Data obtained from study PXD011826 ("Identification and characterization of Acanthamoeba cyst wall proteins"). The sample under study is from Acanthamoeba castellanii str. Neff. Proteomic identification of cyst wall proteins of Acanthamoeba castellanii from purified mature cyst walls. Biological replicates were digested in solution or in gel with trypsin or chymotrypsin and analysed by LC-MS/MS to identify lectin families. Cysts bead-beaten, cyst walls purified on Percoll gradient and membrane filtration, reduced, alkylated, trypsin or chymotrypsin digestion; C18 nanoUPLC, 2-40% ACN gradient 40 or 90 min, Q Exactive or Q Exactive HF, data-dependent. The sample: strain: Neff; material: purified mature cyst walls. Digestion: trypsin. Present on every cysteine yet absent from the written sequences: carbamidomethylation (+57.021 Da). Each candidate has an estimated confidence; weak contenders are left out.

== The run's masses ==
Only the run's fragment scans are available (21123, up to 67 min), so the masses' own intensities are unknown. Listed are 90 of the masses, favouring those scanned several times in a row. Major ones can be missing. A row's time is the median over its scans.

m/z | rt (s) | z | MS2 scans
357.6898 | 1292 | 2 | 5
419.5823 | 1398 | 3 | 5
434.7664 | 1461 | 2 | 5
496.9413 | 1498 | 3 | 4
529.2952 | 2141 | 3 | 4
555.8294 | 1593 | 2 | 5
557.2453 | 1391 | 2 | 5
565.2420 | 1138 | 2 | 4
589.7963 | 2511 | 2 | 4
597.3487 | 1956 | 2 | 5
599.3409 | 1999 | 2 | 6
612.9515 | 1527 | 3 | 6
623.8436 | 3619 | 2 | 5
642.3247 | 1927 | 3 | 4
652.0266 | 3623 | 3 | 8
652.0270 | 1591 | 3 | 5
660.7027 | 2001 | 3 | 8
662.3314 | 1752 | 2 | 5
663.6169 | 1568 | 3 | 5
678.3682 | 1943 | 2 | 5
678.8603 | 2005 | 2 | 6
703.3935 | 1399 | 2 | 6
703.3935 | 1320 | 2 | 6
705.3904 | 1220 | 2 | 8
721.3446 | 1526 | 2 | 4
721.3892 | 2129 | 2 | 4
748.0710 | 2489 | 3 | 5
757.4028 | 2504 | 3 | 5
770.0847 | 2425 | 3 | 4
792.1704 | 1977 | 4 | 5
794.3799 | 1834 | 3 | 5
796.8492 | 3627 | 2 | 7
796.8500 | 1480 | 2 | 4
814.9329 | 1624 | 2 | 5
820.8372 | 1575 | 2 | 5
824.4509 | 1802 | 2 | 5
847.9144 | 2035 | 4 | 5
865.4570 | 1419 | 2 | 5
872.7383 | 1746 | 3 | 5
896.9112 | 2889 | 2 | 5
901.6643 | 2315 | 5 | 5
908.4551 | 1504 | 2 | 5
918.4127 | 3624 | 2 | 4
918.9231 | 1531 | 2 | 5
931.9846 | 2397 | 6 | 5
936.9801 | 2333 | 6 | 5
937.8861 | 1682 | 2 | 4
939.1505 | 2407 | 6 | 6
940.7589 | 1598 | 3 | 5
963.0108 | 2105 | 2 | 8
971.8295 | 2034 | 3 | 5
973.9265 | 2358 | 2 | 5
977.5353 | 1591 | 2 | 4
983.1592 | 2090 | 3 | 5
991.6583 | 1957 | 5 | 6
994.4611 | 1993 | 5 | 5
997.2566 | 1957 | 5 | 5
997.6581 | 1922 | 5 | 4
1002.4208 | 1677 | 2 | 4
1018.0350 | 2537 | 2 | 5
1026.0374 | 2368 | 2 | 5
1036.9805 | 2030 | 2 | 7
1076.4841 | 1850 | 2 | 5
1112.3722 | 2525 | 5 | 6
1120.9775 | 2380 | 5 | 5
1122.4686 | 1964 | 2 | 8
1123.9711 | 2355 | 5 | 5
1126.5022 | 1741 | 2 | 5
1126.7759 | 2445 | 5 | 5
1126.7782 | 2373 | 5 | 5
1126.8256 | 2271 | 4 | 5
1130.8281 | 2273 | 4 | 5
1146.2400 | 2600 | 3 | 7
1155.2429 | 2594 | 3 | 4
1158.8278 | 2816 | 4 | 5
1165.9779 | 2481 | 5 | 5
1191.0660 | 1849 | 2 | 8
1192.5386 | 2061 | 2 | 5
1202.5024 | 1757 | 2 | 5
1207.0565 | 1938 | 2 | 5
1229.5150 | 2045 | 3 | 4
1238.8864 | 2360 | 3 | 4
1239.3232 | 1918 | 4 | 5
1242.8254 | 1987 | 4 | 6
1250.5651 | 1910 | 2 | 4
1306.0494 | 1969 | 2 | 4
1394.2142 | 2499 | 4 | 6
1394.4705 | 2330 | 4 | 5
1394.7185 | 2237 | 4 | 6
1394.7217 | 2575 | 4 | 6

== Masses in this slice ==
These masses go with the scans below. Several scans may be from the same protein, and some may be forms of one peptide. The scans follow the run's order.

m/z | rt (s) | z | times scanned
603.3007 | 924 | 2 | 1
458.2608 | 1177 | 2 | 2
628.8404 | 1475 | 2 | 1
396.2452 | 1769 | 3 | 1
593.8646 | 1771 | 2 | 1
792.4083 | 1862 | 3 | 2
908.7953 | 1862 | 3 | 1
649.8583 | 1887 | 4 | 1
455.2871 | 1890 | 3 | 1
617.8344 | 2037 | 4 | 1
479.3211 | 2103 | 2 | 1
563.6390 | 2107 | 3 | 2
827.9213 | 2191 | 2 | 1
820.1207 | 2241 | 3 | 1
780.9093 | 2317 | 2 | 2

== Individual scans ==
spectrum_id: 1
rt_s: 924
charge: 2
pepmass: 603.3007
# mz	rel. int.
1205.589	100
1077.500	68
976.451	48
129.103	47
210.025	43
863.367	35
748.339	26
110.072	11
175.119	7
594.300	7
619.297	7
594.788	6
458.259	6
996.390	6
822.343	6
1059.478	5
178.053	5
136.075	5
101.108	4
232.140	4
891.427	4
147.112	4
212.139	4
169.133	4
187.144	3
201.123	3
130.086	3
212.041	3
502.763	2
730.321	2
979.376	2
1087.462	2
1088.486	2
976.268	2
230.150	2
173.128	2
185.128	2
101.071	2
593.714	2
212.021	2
Peak identities: 175.12 y1 +R; 232.14 y2 +G; 619.30 y5 +CNI; 748.34 y6 +E; 863.37 y7 +D; 976.45 y8 +L; 1077.50 y9 +T; 230.15 b2 +KT; 458.26 b4 +LD; 212.14 b2-H2O; 101.11 a1; 594.30 precursor-H2O^2; 594.79 precursor-NH3^2; 1205.59 precursor
Peptide: KTLDECNIGR
Chance of being right: 99%
Source protein: CBS domain containing protein (ACA1_232430, L8H104)

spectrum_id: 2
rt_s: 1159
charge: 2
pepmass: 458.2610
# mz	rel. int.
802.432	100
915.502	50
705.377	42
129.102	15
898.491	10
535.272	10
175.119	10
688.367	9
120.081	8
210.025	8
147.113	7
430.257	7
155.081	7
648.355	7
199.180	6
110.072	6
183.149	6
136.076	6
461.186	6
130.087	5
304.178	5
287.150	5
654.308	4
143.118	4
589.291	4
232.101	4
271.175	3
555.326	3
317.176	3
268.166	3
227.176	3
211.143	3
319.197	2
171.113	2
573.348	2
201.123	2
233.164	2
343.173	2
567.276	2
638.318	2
Peak identities: 175.12 y1 +R; 573.35 y4 +IVW; 343.17 b3 +RAD; 555.33 b5 +IV
Peptide: RADIVWR
Chance of being right: 65%
Source protein: phenylalanine--tRNA ligase (ACA1_307520, L8H4Y1), if the peptide is right

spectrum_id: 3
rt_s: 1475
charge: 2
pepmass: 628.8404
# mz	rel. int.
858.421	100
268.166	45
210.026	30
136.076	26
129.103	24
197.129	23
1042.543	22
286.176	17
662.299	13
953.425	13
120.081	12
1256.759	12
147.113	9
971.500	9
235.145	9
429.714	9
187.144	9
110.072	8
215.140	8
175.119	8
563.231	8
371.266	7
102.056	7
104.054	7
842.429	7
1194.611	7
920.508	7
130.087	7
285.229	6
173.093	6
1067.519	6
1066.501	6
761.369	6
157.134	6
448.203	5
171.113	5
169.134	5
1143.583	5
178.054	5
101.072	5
Peak identities: 147.11 y1 +K; 448.20 y4 +DEG; 563.23 y5 +D; 662.30 y6 +V; 761.37 y7 +V; 858.42 y8 +P; 429.71 y8^2; 971.50 y9 +L; 1042.54 y10 +A; 1143.58 y11 +T; 215.14 b2 +IT; 286.18 b3 +A; 129.10 y1-H2O; 130.09 y1-NH3; 197.13 b2-H2O; 268.17 b3-H2O; 187.14 a2; 173.09 internal TA; 102.06 E immonium
Peptide: ITALPVVDDEGK
Chance of being right: 99%
Source protein: CBS domain containing protein (ACA1_232430, L8H104)

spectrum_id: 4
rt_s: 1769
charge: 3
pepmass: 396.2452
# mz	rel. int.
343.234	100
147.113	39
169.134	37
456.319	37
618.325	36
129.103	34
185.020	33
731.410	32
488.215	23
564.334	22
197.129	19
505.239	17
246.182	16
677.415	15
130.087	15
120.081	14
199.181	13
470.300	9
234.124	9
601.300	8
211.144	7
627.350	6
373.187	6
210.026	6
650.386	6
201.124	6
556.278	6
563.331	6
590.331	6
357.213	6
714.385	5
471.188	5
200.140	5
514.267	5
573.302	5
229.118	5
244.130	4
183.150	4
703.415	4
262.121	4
Peak identities: 147.11 y1 +K; 246.18 y2 +V; 343.23 y3 +P; 456.32 y4 +L; 262.12 b2 +NF; 505.24 b4 +KD; 618.33 b5 +L; 731.41 b6 +L; 129.10 y1-H2O; 130.09 y1-NH3; 373.19 b3-NH3; 488.22 b4-NH3; 601.30 b5-NH3; 714.39 b6-NH3; 234.12 a2; 590.33 a5; 703.42 a6; 169.13 internal PV-CO; 183.15 internal LP-CO; 197.13 internal PV; 201.12 internal DL-CO; 211.14 internal LP; 229.12 internal DL; 244.13 internal KD; 357.21 internal KDL; 470.30 internal KDLL; 120.08 F immonium
Peptide: NFKDLLLPVK
Chance of being right: 99%
Source protein: CBS domain containing protein (ACA1_232430, L8H104)

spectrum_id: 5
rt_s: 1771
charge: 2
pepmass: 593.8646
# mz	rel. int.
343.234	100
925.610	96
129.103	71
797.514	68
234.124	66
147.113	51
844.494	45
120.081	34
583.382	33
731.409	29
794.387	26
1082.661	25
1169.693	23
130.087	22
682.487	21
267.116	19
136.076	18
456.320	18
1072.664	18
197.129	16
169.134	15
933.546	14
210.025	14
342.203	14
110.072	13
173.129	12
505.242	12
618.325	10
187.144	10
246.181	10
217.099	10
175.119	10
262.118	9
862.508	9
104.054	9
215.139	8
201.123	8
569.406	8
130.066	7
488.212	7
The same neutral mass as scan 4, in a different charge state and at about the same time. The peaks in common include that scan's b2, b4, b5, b6, y1, y2, y3 and y4.
Peak identities: 147.11 y1 +K; 246.18 y2 +V; 343.23 y3 +P; 456.32 y4 +L; 569.41 y5 +L; 682.49 y6 +L; 797.51 y7 +D; 925.61 y8 +K; 262.12 b2 +NF; 505.24 b4 +KD; 618.33 b5 +L; 731.41 b6 +L; 844.49 b7 +L; 129.10 y1-H2O; 130.09 y1-NH3; 488.21 b4-NH3; 234.12 a2; 169.13 internal PV-CO; 197.13 internal PV; 342.20 internal DLL; 120.08 F immonium
Peptide: NFKDLLLPVK
Chance of being right: 99%
Source protein: CBS domain containing protein (ACA1_232430, L8H104)

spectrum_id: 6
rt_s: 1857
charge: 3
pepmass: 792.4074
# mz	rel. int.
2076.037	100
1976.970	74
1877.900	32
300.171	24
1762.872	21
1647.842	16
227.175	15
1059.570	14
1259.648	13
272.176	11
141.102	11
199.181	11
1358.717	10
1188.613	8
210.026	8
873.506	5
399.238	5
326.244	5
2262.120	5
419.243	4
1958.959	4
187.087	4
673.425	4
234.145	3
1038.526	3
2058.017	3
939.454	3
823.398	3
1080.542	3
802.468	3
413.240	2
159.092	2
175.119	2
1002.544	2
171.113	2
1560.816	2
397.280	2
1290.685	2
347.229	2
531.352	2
Peak identities: 175.12 y1 +R; 419.24 y3 +LM; 823.40 y7; 1080.54 y10 +GTV; 1560.82 y14; 1647.84 y15 +S; 1762.87 y16 +D; 1877.90 y17 +D; 939.45 y17^2; 1976.97 y18 +V; 2076.04 y19 +V; 1038.53 y19^2; 2262.12 y20 +W; 300.17 b2 +LW; 399.24 b3 +V; 1958.96 y18-H2O; 2058.02 y19-H2O; 272.18 a2; 171.11 internal IG; 159.09 W immonium
Peptide: LWVVDDSNRPIGTVSTTDLMR
Chance of being right: 99%
Source protein: CBS domain containing protein (ACA1_232430, L8H104)

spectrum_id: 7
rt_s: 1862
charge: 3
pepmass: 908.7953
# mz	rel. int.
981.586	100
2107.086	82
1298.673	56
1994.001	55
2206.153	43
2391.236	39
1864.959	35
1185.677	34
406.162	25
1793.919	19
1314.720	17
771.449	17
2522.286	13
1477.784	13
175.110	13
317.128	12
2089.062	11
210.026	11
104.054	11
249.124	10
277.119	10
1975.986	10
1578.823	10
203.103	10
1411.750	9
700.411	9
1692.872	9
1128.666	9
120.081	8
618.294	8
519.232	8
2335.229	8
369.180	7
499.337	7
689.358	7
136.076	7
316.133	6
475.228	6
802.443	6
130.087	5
Peak identities: 499.34 y4; 700.41 y6 +SN; 771.45 y7 +A; 981.59 y9 +PI; 1185.68 y11 +GF; 1314.72 y12 +E; 1477.78 y13 +Y; 1578.82 y14 +T; 1692.87 y15 +N; 1793.92 y16 +T; 1864.96 y17 +A; 1994.00 y18 +E; 2107.09 y19 +I; 2206.15 y20 +V; 2391.24 y22 +GQ; 2522.29 y23 +M; 203.10 b2 +TT; 618.29 b6; 1975.99 y18-H2O; 2089.06 y19-H2O; 316.13 b3-H2O; 175.11 a2; 317.13 internal MGQ; 104.05 M immonium; 120.08 F immonium; 136.08 Y immonium
Peptide: TTMGQVIEATNTYEGFPIASNPVKR
Chance of being right: 99%
Source protein: CBS domain containing protein (ACA1_232430, L8H104)

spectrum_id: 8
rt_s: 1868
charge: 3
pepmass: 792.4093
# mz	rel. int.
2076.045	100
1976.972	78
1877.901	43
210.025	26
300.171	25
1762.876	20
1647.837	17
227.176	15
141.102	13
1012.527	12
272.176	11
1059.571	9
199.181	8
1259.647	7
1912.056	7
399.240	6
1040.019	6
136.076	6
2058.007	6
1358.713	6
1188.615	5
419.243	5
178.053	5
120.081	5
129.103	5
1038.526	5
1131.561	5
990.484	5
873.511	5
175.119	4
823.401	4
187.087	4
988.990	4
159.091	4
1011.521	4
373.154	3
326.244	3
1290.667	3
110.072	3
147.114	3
The same precursor as scan 6 and at about the same time. Shared peaks include that scan's y3, y7, y15, y16, y17, y18, y19 and y19^2.
Peak identities: 175.12 y1 +R; 419.24 y3 +LM; 823.40 y7; 1290.67 y12; 1647.84 y15 +SNR; 1762.88 y16 +D; 1877.90 y17 +D; 1976.97 y18 +V; 988.99 y18^2; 2076.05 y19 +V; 1038.53 y19^2; 1131.56 y20^2 +W; 300.17 b2 +LW; 399.24 b3 +V; 272.18 a2; 159.09 W immonium
Peptide: LWVVDDSNRPIGTVSTTDLMR
Chance of being right: 99%
Source protein: CBS domain containing protein (ACA1_232430, L8H104)

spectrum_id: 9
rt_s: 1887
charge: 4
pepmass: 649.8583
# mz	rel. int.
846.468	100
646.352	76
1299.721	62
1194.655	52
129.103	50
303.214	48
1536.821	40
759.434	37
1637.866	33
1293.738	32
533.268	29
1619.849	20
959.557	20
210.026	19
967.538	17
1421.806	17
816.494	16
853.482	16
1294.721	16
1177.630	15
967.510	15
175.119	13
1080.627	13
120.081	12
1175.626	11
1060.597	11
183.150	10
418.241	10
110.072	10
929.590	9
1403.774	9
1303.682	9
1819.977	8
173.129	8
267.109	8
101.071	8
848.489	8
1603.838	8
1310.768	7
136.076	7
Peak identities: 175.12 y1 +R; 303.21 y2 +K; 418.24 y3 +D; 533.27 y4 +D; 646.35 y5 +L; 759.43 y6 +I; 846.47 y7 +S; 959.56 y8 +L; 1060.60 y9 +T; 1175.63 y10 +D; 1303.68 y11 +Q; 967.54 b8; 1080.63 b9 +I; 1194.66 b10 +N; 1293.74 b11 +V; 1421.81 b12 +Q; 1536.82 b13 +D; 1637.87 b14 +T; 1177.63 b10-NH3; 1403.77 b12-H2O; 1619.85 b14-H2O; 1819.98 b16-H2O; 267.11 internal EH; 101.07 Q immonium; 110.07 H immonium; 120.08 F immonium
Peptide: KVVFLEHNINVQDTLSILDDKR
Chance of being right: 99%
Source protein: CBS domain containing protein (ACA1_232430, L8H104)

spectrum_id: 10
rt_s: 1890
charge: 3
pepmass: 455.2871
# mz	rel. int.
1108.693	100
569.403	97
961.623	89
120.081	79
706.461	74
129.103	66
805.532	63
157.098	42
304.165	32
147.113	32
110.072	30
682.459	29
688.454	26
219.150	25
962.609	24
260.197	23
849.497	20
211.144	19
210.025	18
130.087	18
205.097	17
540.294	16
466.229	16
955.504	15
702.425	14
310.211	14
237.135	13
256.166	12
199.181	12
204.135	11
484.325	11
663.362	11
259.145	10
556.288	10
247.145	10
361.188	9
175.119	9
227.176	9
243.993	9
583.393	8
Peak identities: 147.11 y1 +K; 260.20 y2 +L; 569.40 y5 +PLV; 706.46 y6 +H; 805.53 y7 +V; 961.62 y9 +GV; 1108.69 y10 +F; 157.10 b2 +VG; 256.17 b3 +V; 130.09 y1-NH3; 129.10 a2; 205.10 internal FG; 211.14 internal PL; 219.15 internal VF-CO; 237.14 internal VH; 247.15 internal VF; 304.17 internal GVF; 310.21 internal PLV; 361.19 internal GVFG; 110.07 H immonium; 120.08 F immonium
Peptide: VGVFGVVHPLVLK
Chance of being right: 99%
Source protein: phenylalanine--tRNA ligase (ACA1_307520, L8H4Y1)

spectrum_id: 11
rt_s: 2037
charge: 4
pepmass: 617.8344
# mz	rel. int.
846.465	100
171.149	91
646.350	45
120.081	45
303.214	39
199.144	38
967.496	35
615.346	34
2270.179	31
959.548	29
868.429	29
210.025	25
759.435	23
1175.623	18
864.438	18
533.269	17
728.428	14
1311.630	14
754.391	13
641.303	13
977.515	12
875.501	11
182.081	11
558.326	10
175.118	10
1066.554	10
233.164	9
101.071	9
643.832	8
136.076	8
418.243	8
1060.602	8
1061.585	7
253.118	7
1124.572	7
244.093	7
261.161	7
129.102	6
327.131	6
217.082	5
Relative to scan 9, the neutral mass is about 128.10 Da lighter. Recurring here: scan 9's y3, y4, y5, y6, y7, y8, y9 and y10. Shifted by that mass: that scan's b10 to 1066.55 (b9 here).
Peak identities: 175.12 y1 +R; 303.21 y2 +K; 418.24 y3 +D; 533.27 y4 +D; 646.35 y5 +L; 759.44 y6 +I; 846.47 y7 +S; 959.55 y8 +L; 1060.60 y9 +T; 1175.62 y10 +D; 2270.18 y19; 199.14 b2 +VV; 1066.55 b9; 643.83 y11-NH3^2; 171.15 a2; 217.08 internal DT; 233.16 internal FL-CO; 244.09 internal QD; 261.16 internal FL; 101.07 Q immonium; 120.08 F immonium
Peptide: VVFLEHNINVQDTLSILDDKR
Chance of being right: 99%
Source protein: CBS domain containing protein (ACA1_232430, L8H104)

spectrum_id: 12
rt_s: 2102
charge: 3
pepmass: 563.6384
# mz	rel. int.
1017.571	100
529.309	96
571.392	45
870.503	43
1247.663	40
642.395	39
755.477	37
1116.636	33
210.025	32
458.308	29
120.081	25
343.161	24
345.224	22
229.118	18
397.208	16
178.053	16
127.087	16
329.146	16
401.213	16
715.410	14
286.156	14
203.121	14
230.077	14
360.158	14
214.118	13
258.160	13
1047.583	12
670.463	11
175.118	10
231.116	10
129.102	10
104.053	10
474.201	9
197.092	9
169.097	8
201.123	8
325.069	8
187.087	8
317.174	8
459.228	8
Peak identities: 529.31 y4; 642.40 y5 +L; 755.48 y6 +I; 870.50 y7 +D; 1017.57 y8 +F; 1116.64 y9 +V; 214.12 b2 +VN; 329.15 b3 +N(+0.98); 129.10 y1-H2O; 197.09 b2-NH3; 201.12 internal N(+0.98)L-CO; 203.12 internal MV-CO; 229.12 internal N(+0.98)L; 230.08 internal NN(+0.98); 231.12 internal MV; 343.16 internal NN(+0.98)L; 360.16 internal N(+0.98)LM; 459.23 internal N(+0.98)LMV; 474.20 internal NN(+0.98)LM; 104.05 M immonium; 120.08 F immonium
Peptide: VNN(+0.98)LMVFDILPERK
Chance of being right: 98%
Source protein: CBS domain containing protein (ACA1_232430, L8H104)

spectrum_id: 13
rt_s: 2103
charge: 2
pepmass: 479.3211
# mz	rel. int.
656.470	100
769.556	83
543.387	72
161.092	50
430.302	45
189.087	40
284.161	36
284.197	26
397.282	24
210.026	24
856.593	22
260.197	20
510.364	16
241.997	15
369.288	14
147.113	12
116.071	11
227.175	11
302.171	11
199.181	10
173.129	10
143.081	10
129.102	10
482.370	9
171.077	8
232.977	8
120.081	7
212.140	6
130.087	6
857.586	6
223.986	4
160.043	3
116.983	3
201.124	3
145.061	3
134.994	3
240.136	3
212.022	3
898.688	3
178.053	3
Peak identities: 147.11 y1 +K; 260.20 y2 +L; 430.30 y4 +GL; 543.39 y5 +I; 656.47 y6 +L; 769.56 y7 +L; 856.59 y8 +S; 189.09 b2 +TS; 302.17 b3 +L; 129.10 y1-H2O; 130.09 y1-NH3; 171.08 b2-H2O; 284.16 b3-H2O; 161.09 a2; 173.13 internal SL-CO; 199.18 internal LL-CO; 201.12 internal SL; 227.18 internal LL; 284.20 internal LIG; 397.28 internal LLIG
Peptide: TSLLIGLLK
Chance of being right: 99%
Source protein: phenylalanine--tRNA ligase (ACA1_307520, L8H4Y1)

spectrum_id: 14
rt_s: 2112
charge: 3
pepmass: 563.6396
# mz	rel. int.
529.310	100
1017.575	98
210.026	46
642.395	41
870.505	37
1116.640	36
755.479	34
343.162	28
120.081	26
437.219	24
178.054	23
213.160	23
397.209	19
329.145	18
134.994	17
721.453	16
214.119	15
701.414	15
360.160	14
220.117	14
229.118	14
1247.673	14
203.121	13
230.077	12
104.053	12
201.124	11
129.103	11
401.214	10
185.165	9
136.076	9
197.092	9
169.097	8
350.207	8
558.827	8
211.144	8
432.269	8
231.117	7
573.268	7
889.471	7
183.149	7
Same precursor as scan 12 and at about the same time. Recurring here: that scan's b2, b3, y4, y5, y6, y7, y8 and y9.
Peak identities: 529.31 y4; 642.40 y5 +L; 755.48 y6 +I; 870.51 y7 +D; 1017.58 y8 +F; 1116.64 y9 +V; 558.83 y9^2; 1247.67 y10 +M; 214.12 b2 +VN; 329.15 b3 +N(+0.98); 573.27 b5 +LM; 129.10 y1-H2O; 197.09 b2-NH3; 183.15 internal LP-CO; 201.12 internal N(+0.98)L-CO; 203.12 internal MV-CO; 211.14 internal LP; 229.12 internal N(+0.98)L; 230.08 internal NN(+0.98); 231.12 internal MV; 343.16 internal NN(+0.98)L; 360.16 internal N(+0.98)LM; 104.05 M immonium; 120.08 F immonium
Peptide: VNN(+0.98)LMVFDILPERK
Chance of being right: 98%
Source protein: CBS domain containing protein (ACA1_232430, L8H104)

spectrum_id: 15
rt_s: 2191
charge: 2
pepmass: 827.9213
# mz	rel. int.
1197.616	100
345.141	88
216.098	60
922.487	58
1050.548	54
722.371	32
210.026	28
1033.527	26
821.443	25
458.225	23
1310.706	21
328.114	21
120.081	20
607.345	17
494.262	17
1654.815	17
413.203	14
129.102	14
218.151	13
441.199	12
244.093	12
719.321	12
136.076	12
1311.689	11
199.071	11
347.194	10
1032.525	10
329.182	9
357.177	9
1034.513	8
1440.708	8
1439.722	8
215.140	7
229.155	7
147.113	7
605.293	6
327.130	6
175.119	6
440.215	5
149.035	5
Peak identities: 147.11 y1 +K; 218.15 y2 +A; 347.19 y3 +E; 494.26 y4 +F; 607.35 y5 +L; 722.37 y6 +D; 821.44 y7 +V; 922.49 y8 +T; 1050.55 y9 +Q; 1197.62 y10 +F; 1310.71 y11 +L; 216.10 b2 +TN; 345.14 b3 +E; 458.23 b4 +L; 605.29 b5 +F; 129.10 y1-H2O; 329.18 y3-H2O; 1032.53 y9-H2O; 1033.53 y9-NH3; 199.07 b2-NH3; 327.13 b3-H2O; 328.11 b3-NH3; 440.22 b4-H2O; 441.20 b4-NH3; 244.09 internal NE; 357.18 internal NEL; 120.08 F immonium
Peptide: TNELFQTVDLFEAK
Chance of being right: 99%
Source protein: Calponin domain containing protein (ACA1_320540, L8GTR4)

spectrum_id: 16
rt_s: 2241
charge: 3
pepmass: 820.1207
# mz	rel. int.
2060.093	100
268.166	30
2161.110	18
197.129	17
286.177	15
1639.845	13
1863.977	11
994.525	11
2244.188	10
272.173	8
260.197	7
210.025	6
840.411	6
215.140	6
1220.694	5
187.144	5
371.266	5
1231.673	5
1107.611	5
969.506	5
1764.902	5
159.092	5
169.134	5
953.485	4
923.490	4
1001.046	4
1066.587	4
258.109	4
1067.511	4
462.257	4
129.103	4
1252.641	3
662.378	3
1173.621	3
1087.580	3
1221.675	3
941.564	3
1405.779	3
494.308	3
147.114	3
Peak identities: none
Peptide: no confident match

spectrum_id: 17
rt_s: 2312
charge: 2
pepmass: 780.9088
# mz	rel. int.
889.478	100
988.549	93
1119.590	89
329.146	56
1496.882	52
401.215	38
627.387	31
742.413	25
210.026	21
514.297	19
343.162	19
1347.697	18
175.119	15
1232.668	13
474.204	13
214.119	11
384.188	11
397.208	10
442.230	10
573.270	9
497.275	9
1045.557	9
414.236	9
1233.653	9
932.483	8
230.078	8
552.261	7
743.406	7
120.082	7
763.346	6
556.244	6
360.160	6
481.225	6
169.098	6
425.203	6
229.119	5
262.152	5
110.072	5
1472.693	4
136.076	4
Against scan 12, this peptide measures about 128.09 Da lighter. Shared peaks include scan 12's b2 and b3. Moved by the same mass: that scan's y4 to 401.22 (y3 here), y5 to 514.30 (y4 here), y6 to 627.39 (y5 here), y7 to 742.41 (y6 here), y8 to 889.48 (y7 here).
Peak identities: 175.12 y1 +R; 401.22 y3 +PE; 514.30 y4 +L; 627.39 y5 +I; 742.41 y6 +D; 889.48 y7 +F; 988.55 y8 +V; 1119.59 y9 +M; 1232.67 y10 +L; 1347.70 y11 +N(+0.98); 214.12 b2 +VN; 329.15 b3 +N(+0.98); 442.23 b4 +L; 573.27 b5 +M; 384.19 y3-NH3; 497.28 y4-NH3; 425.20 b4-NH3; 556.24 b5-NH3; 414.24 a4; 229.12 internal N(+0.98)L; 230.08 internal NN(+0.98); 343.16 internal NN(+0.98)L; 360.16 internal N(+0.98)LM; 474.20 internal NN(+0.98)LM; 120.08 F immonium
Peptide: VNN(+0.98)LMVFDILPER
Chance of being right: 98%
Source protein: CBS domain containing protein (ACA1_232430, L8H104)

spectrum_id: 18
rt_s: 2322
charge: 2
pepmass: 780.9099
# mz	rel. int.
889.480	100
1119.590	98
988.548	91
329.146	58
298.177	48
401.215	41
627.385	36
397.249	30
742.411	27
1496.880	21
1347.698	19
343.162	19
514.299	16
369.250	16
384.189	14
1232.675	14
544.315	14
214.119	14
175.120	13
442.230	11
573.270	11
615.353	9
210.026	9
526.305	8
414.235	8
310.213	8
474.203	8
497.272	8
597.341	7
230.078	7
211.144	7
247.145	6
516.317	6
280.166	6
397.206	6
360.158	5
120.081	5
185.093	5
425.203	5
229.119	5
The same precursor as scan 17 and at about the same time. Recurring here: that scan's y4, y5, y6, y7, y8, y9, y10 and y11.
Peak identities: 175.12 y1 +R; 401.22 y3 +PE; 514.30 y4 +L; 627.39 y5 +I; 742.41 y6 +D; 889.48 y7 +F; 988.55 y8 +V; 1119.59 y9 +M; 1232.68 y10 +L; 1347.70 y11 +N(+0.98); 214.12 b2 +VN; 329.15 b3 +N(+0.98); 442.23 b4 +L; 573.27 b5 +M; 384.19 y3-NH3; 497.27 y4-NH3; 425.20 b4-NH3; 414.24 a4; 211.14 internal LP; 229.12 internal N(+0.98)L; 230.08 internal NN(+0.98); 247.15 internal VF; 343.16 internal NN(+0.98)L; 360.16 internal N(+0.98)LM; 474.20 internal NN(+0.98)LM; 120.08 F immonium
Peptide: VNN(+0.98)LMVFDILPER
Chance of being right: 99%
Source protein: CBS domain containing protein (ACA1_232430, L8H104)

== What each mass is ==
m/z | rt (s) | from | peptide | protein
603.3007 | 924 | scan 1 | KTLDECNIGR | CBS domain containing protein (L8H104)
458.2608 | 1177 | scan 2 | RADIVWR (uncertain) | phenylalanine--tRNA ligase (L8H4Y1), if the peptide is right
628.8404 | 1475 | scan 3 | ITALPVVDDEGK | CBS domain containing protein (L8H104)
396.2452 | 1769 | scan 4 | NFKDLLLPVK | CBS domain containing protein (L8H104)
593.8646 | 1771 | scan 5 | NFKDLLLPVK | CBS domain containing protein (L8H104)
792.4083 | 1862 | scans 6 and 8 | LWVVDDSNRPIGTVSTTDLMR | CBS domain containing protein (L8H104)
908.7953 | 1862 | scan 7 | TTMGQVIEATNTYEGFPIASNPVKR | CBS domain containing protein (L8H104)
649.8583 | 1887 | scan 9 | KVVFLEHNINVQDTLSILDDKR | CBS domain containing protein (L8H104)
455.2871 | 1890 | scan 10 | VGVFGVVHPLVLK | phenylalanine--tRNA ligase (L8H4Y1)
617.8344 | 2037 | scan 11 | VVFLEHNINVQDTLSILDDKR | CBS domain containing protein (L8H104)
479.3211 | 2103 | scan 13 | TSLLIGLLK | phenylalanine--tRNA ligase (L8H4Y1)
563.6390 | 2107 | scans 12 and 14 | VNN(+0.98)LMVFDILPERK | CBS domain containing protein (L8H104)
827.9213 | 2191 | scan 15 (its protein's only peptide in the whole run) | TNELFQTVDLFEAK | Calponin domain containing protein (L8GTR4) (rests on one peptide)
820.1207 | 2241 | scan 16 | not assigned | -
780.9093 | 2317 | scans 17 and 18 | VNN(+0.98)LMVFDILPER | CBS domain containing protein (L8H104)

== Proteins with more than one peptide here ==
- Scans 1, 3, 4, 5, 6, 7, 8, 9, 11, 12, 14, 17 and 18: 9 peptides of CBS domain containing protein (ACA1_232430, L8H104). These scans cover residues 4-38, 91-115, 168-177, 201-212, 229-238 and 283-303 of its 308 residues.
- Scans 10 and 13: 2 peptides of phenylalanine--tRNA ligase (ACA1_307520, L8H4Y1). These scans cover residues 445-453 and 550-562 of its 604 residues. Scan 2 may belong here too.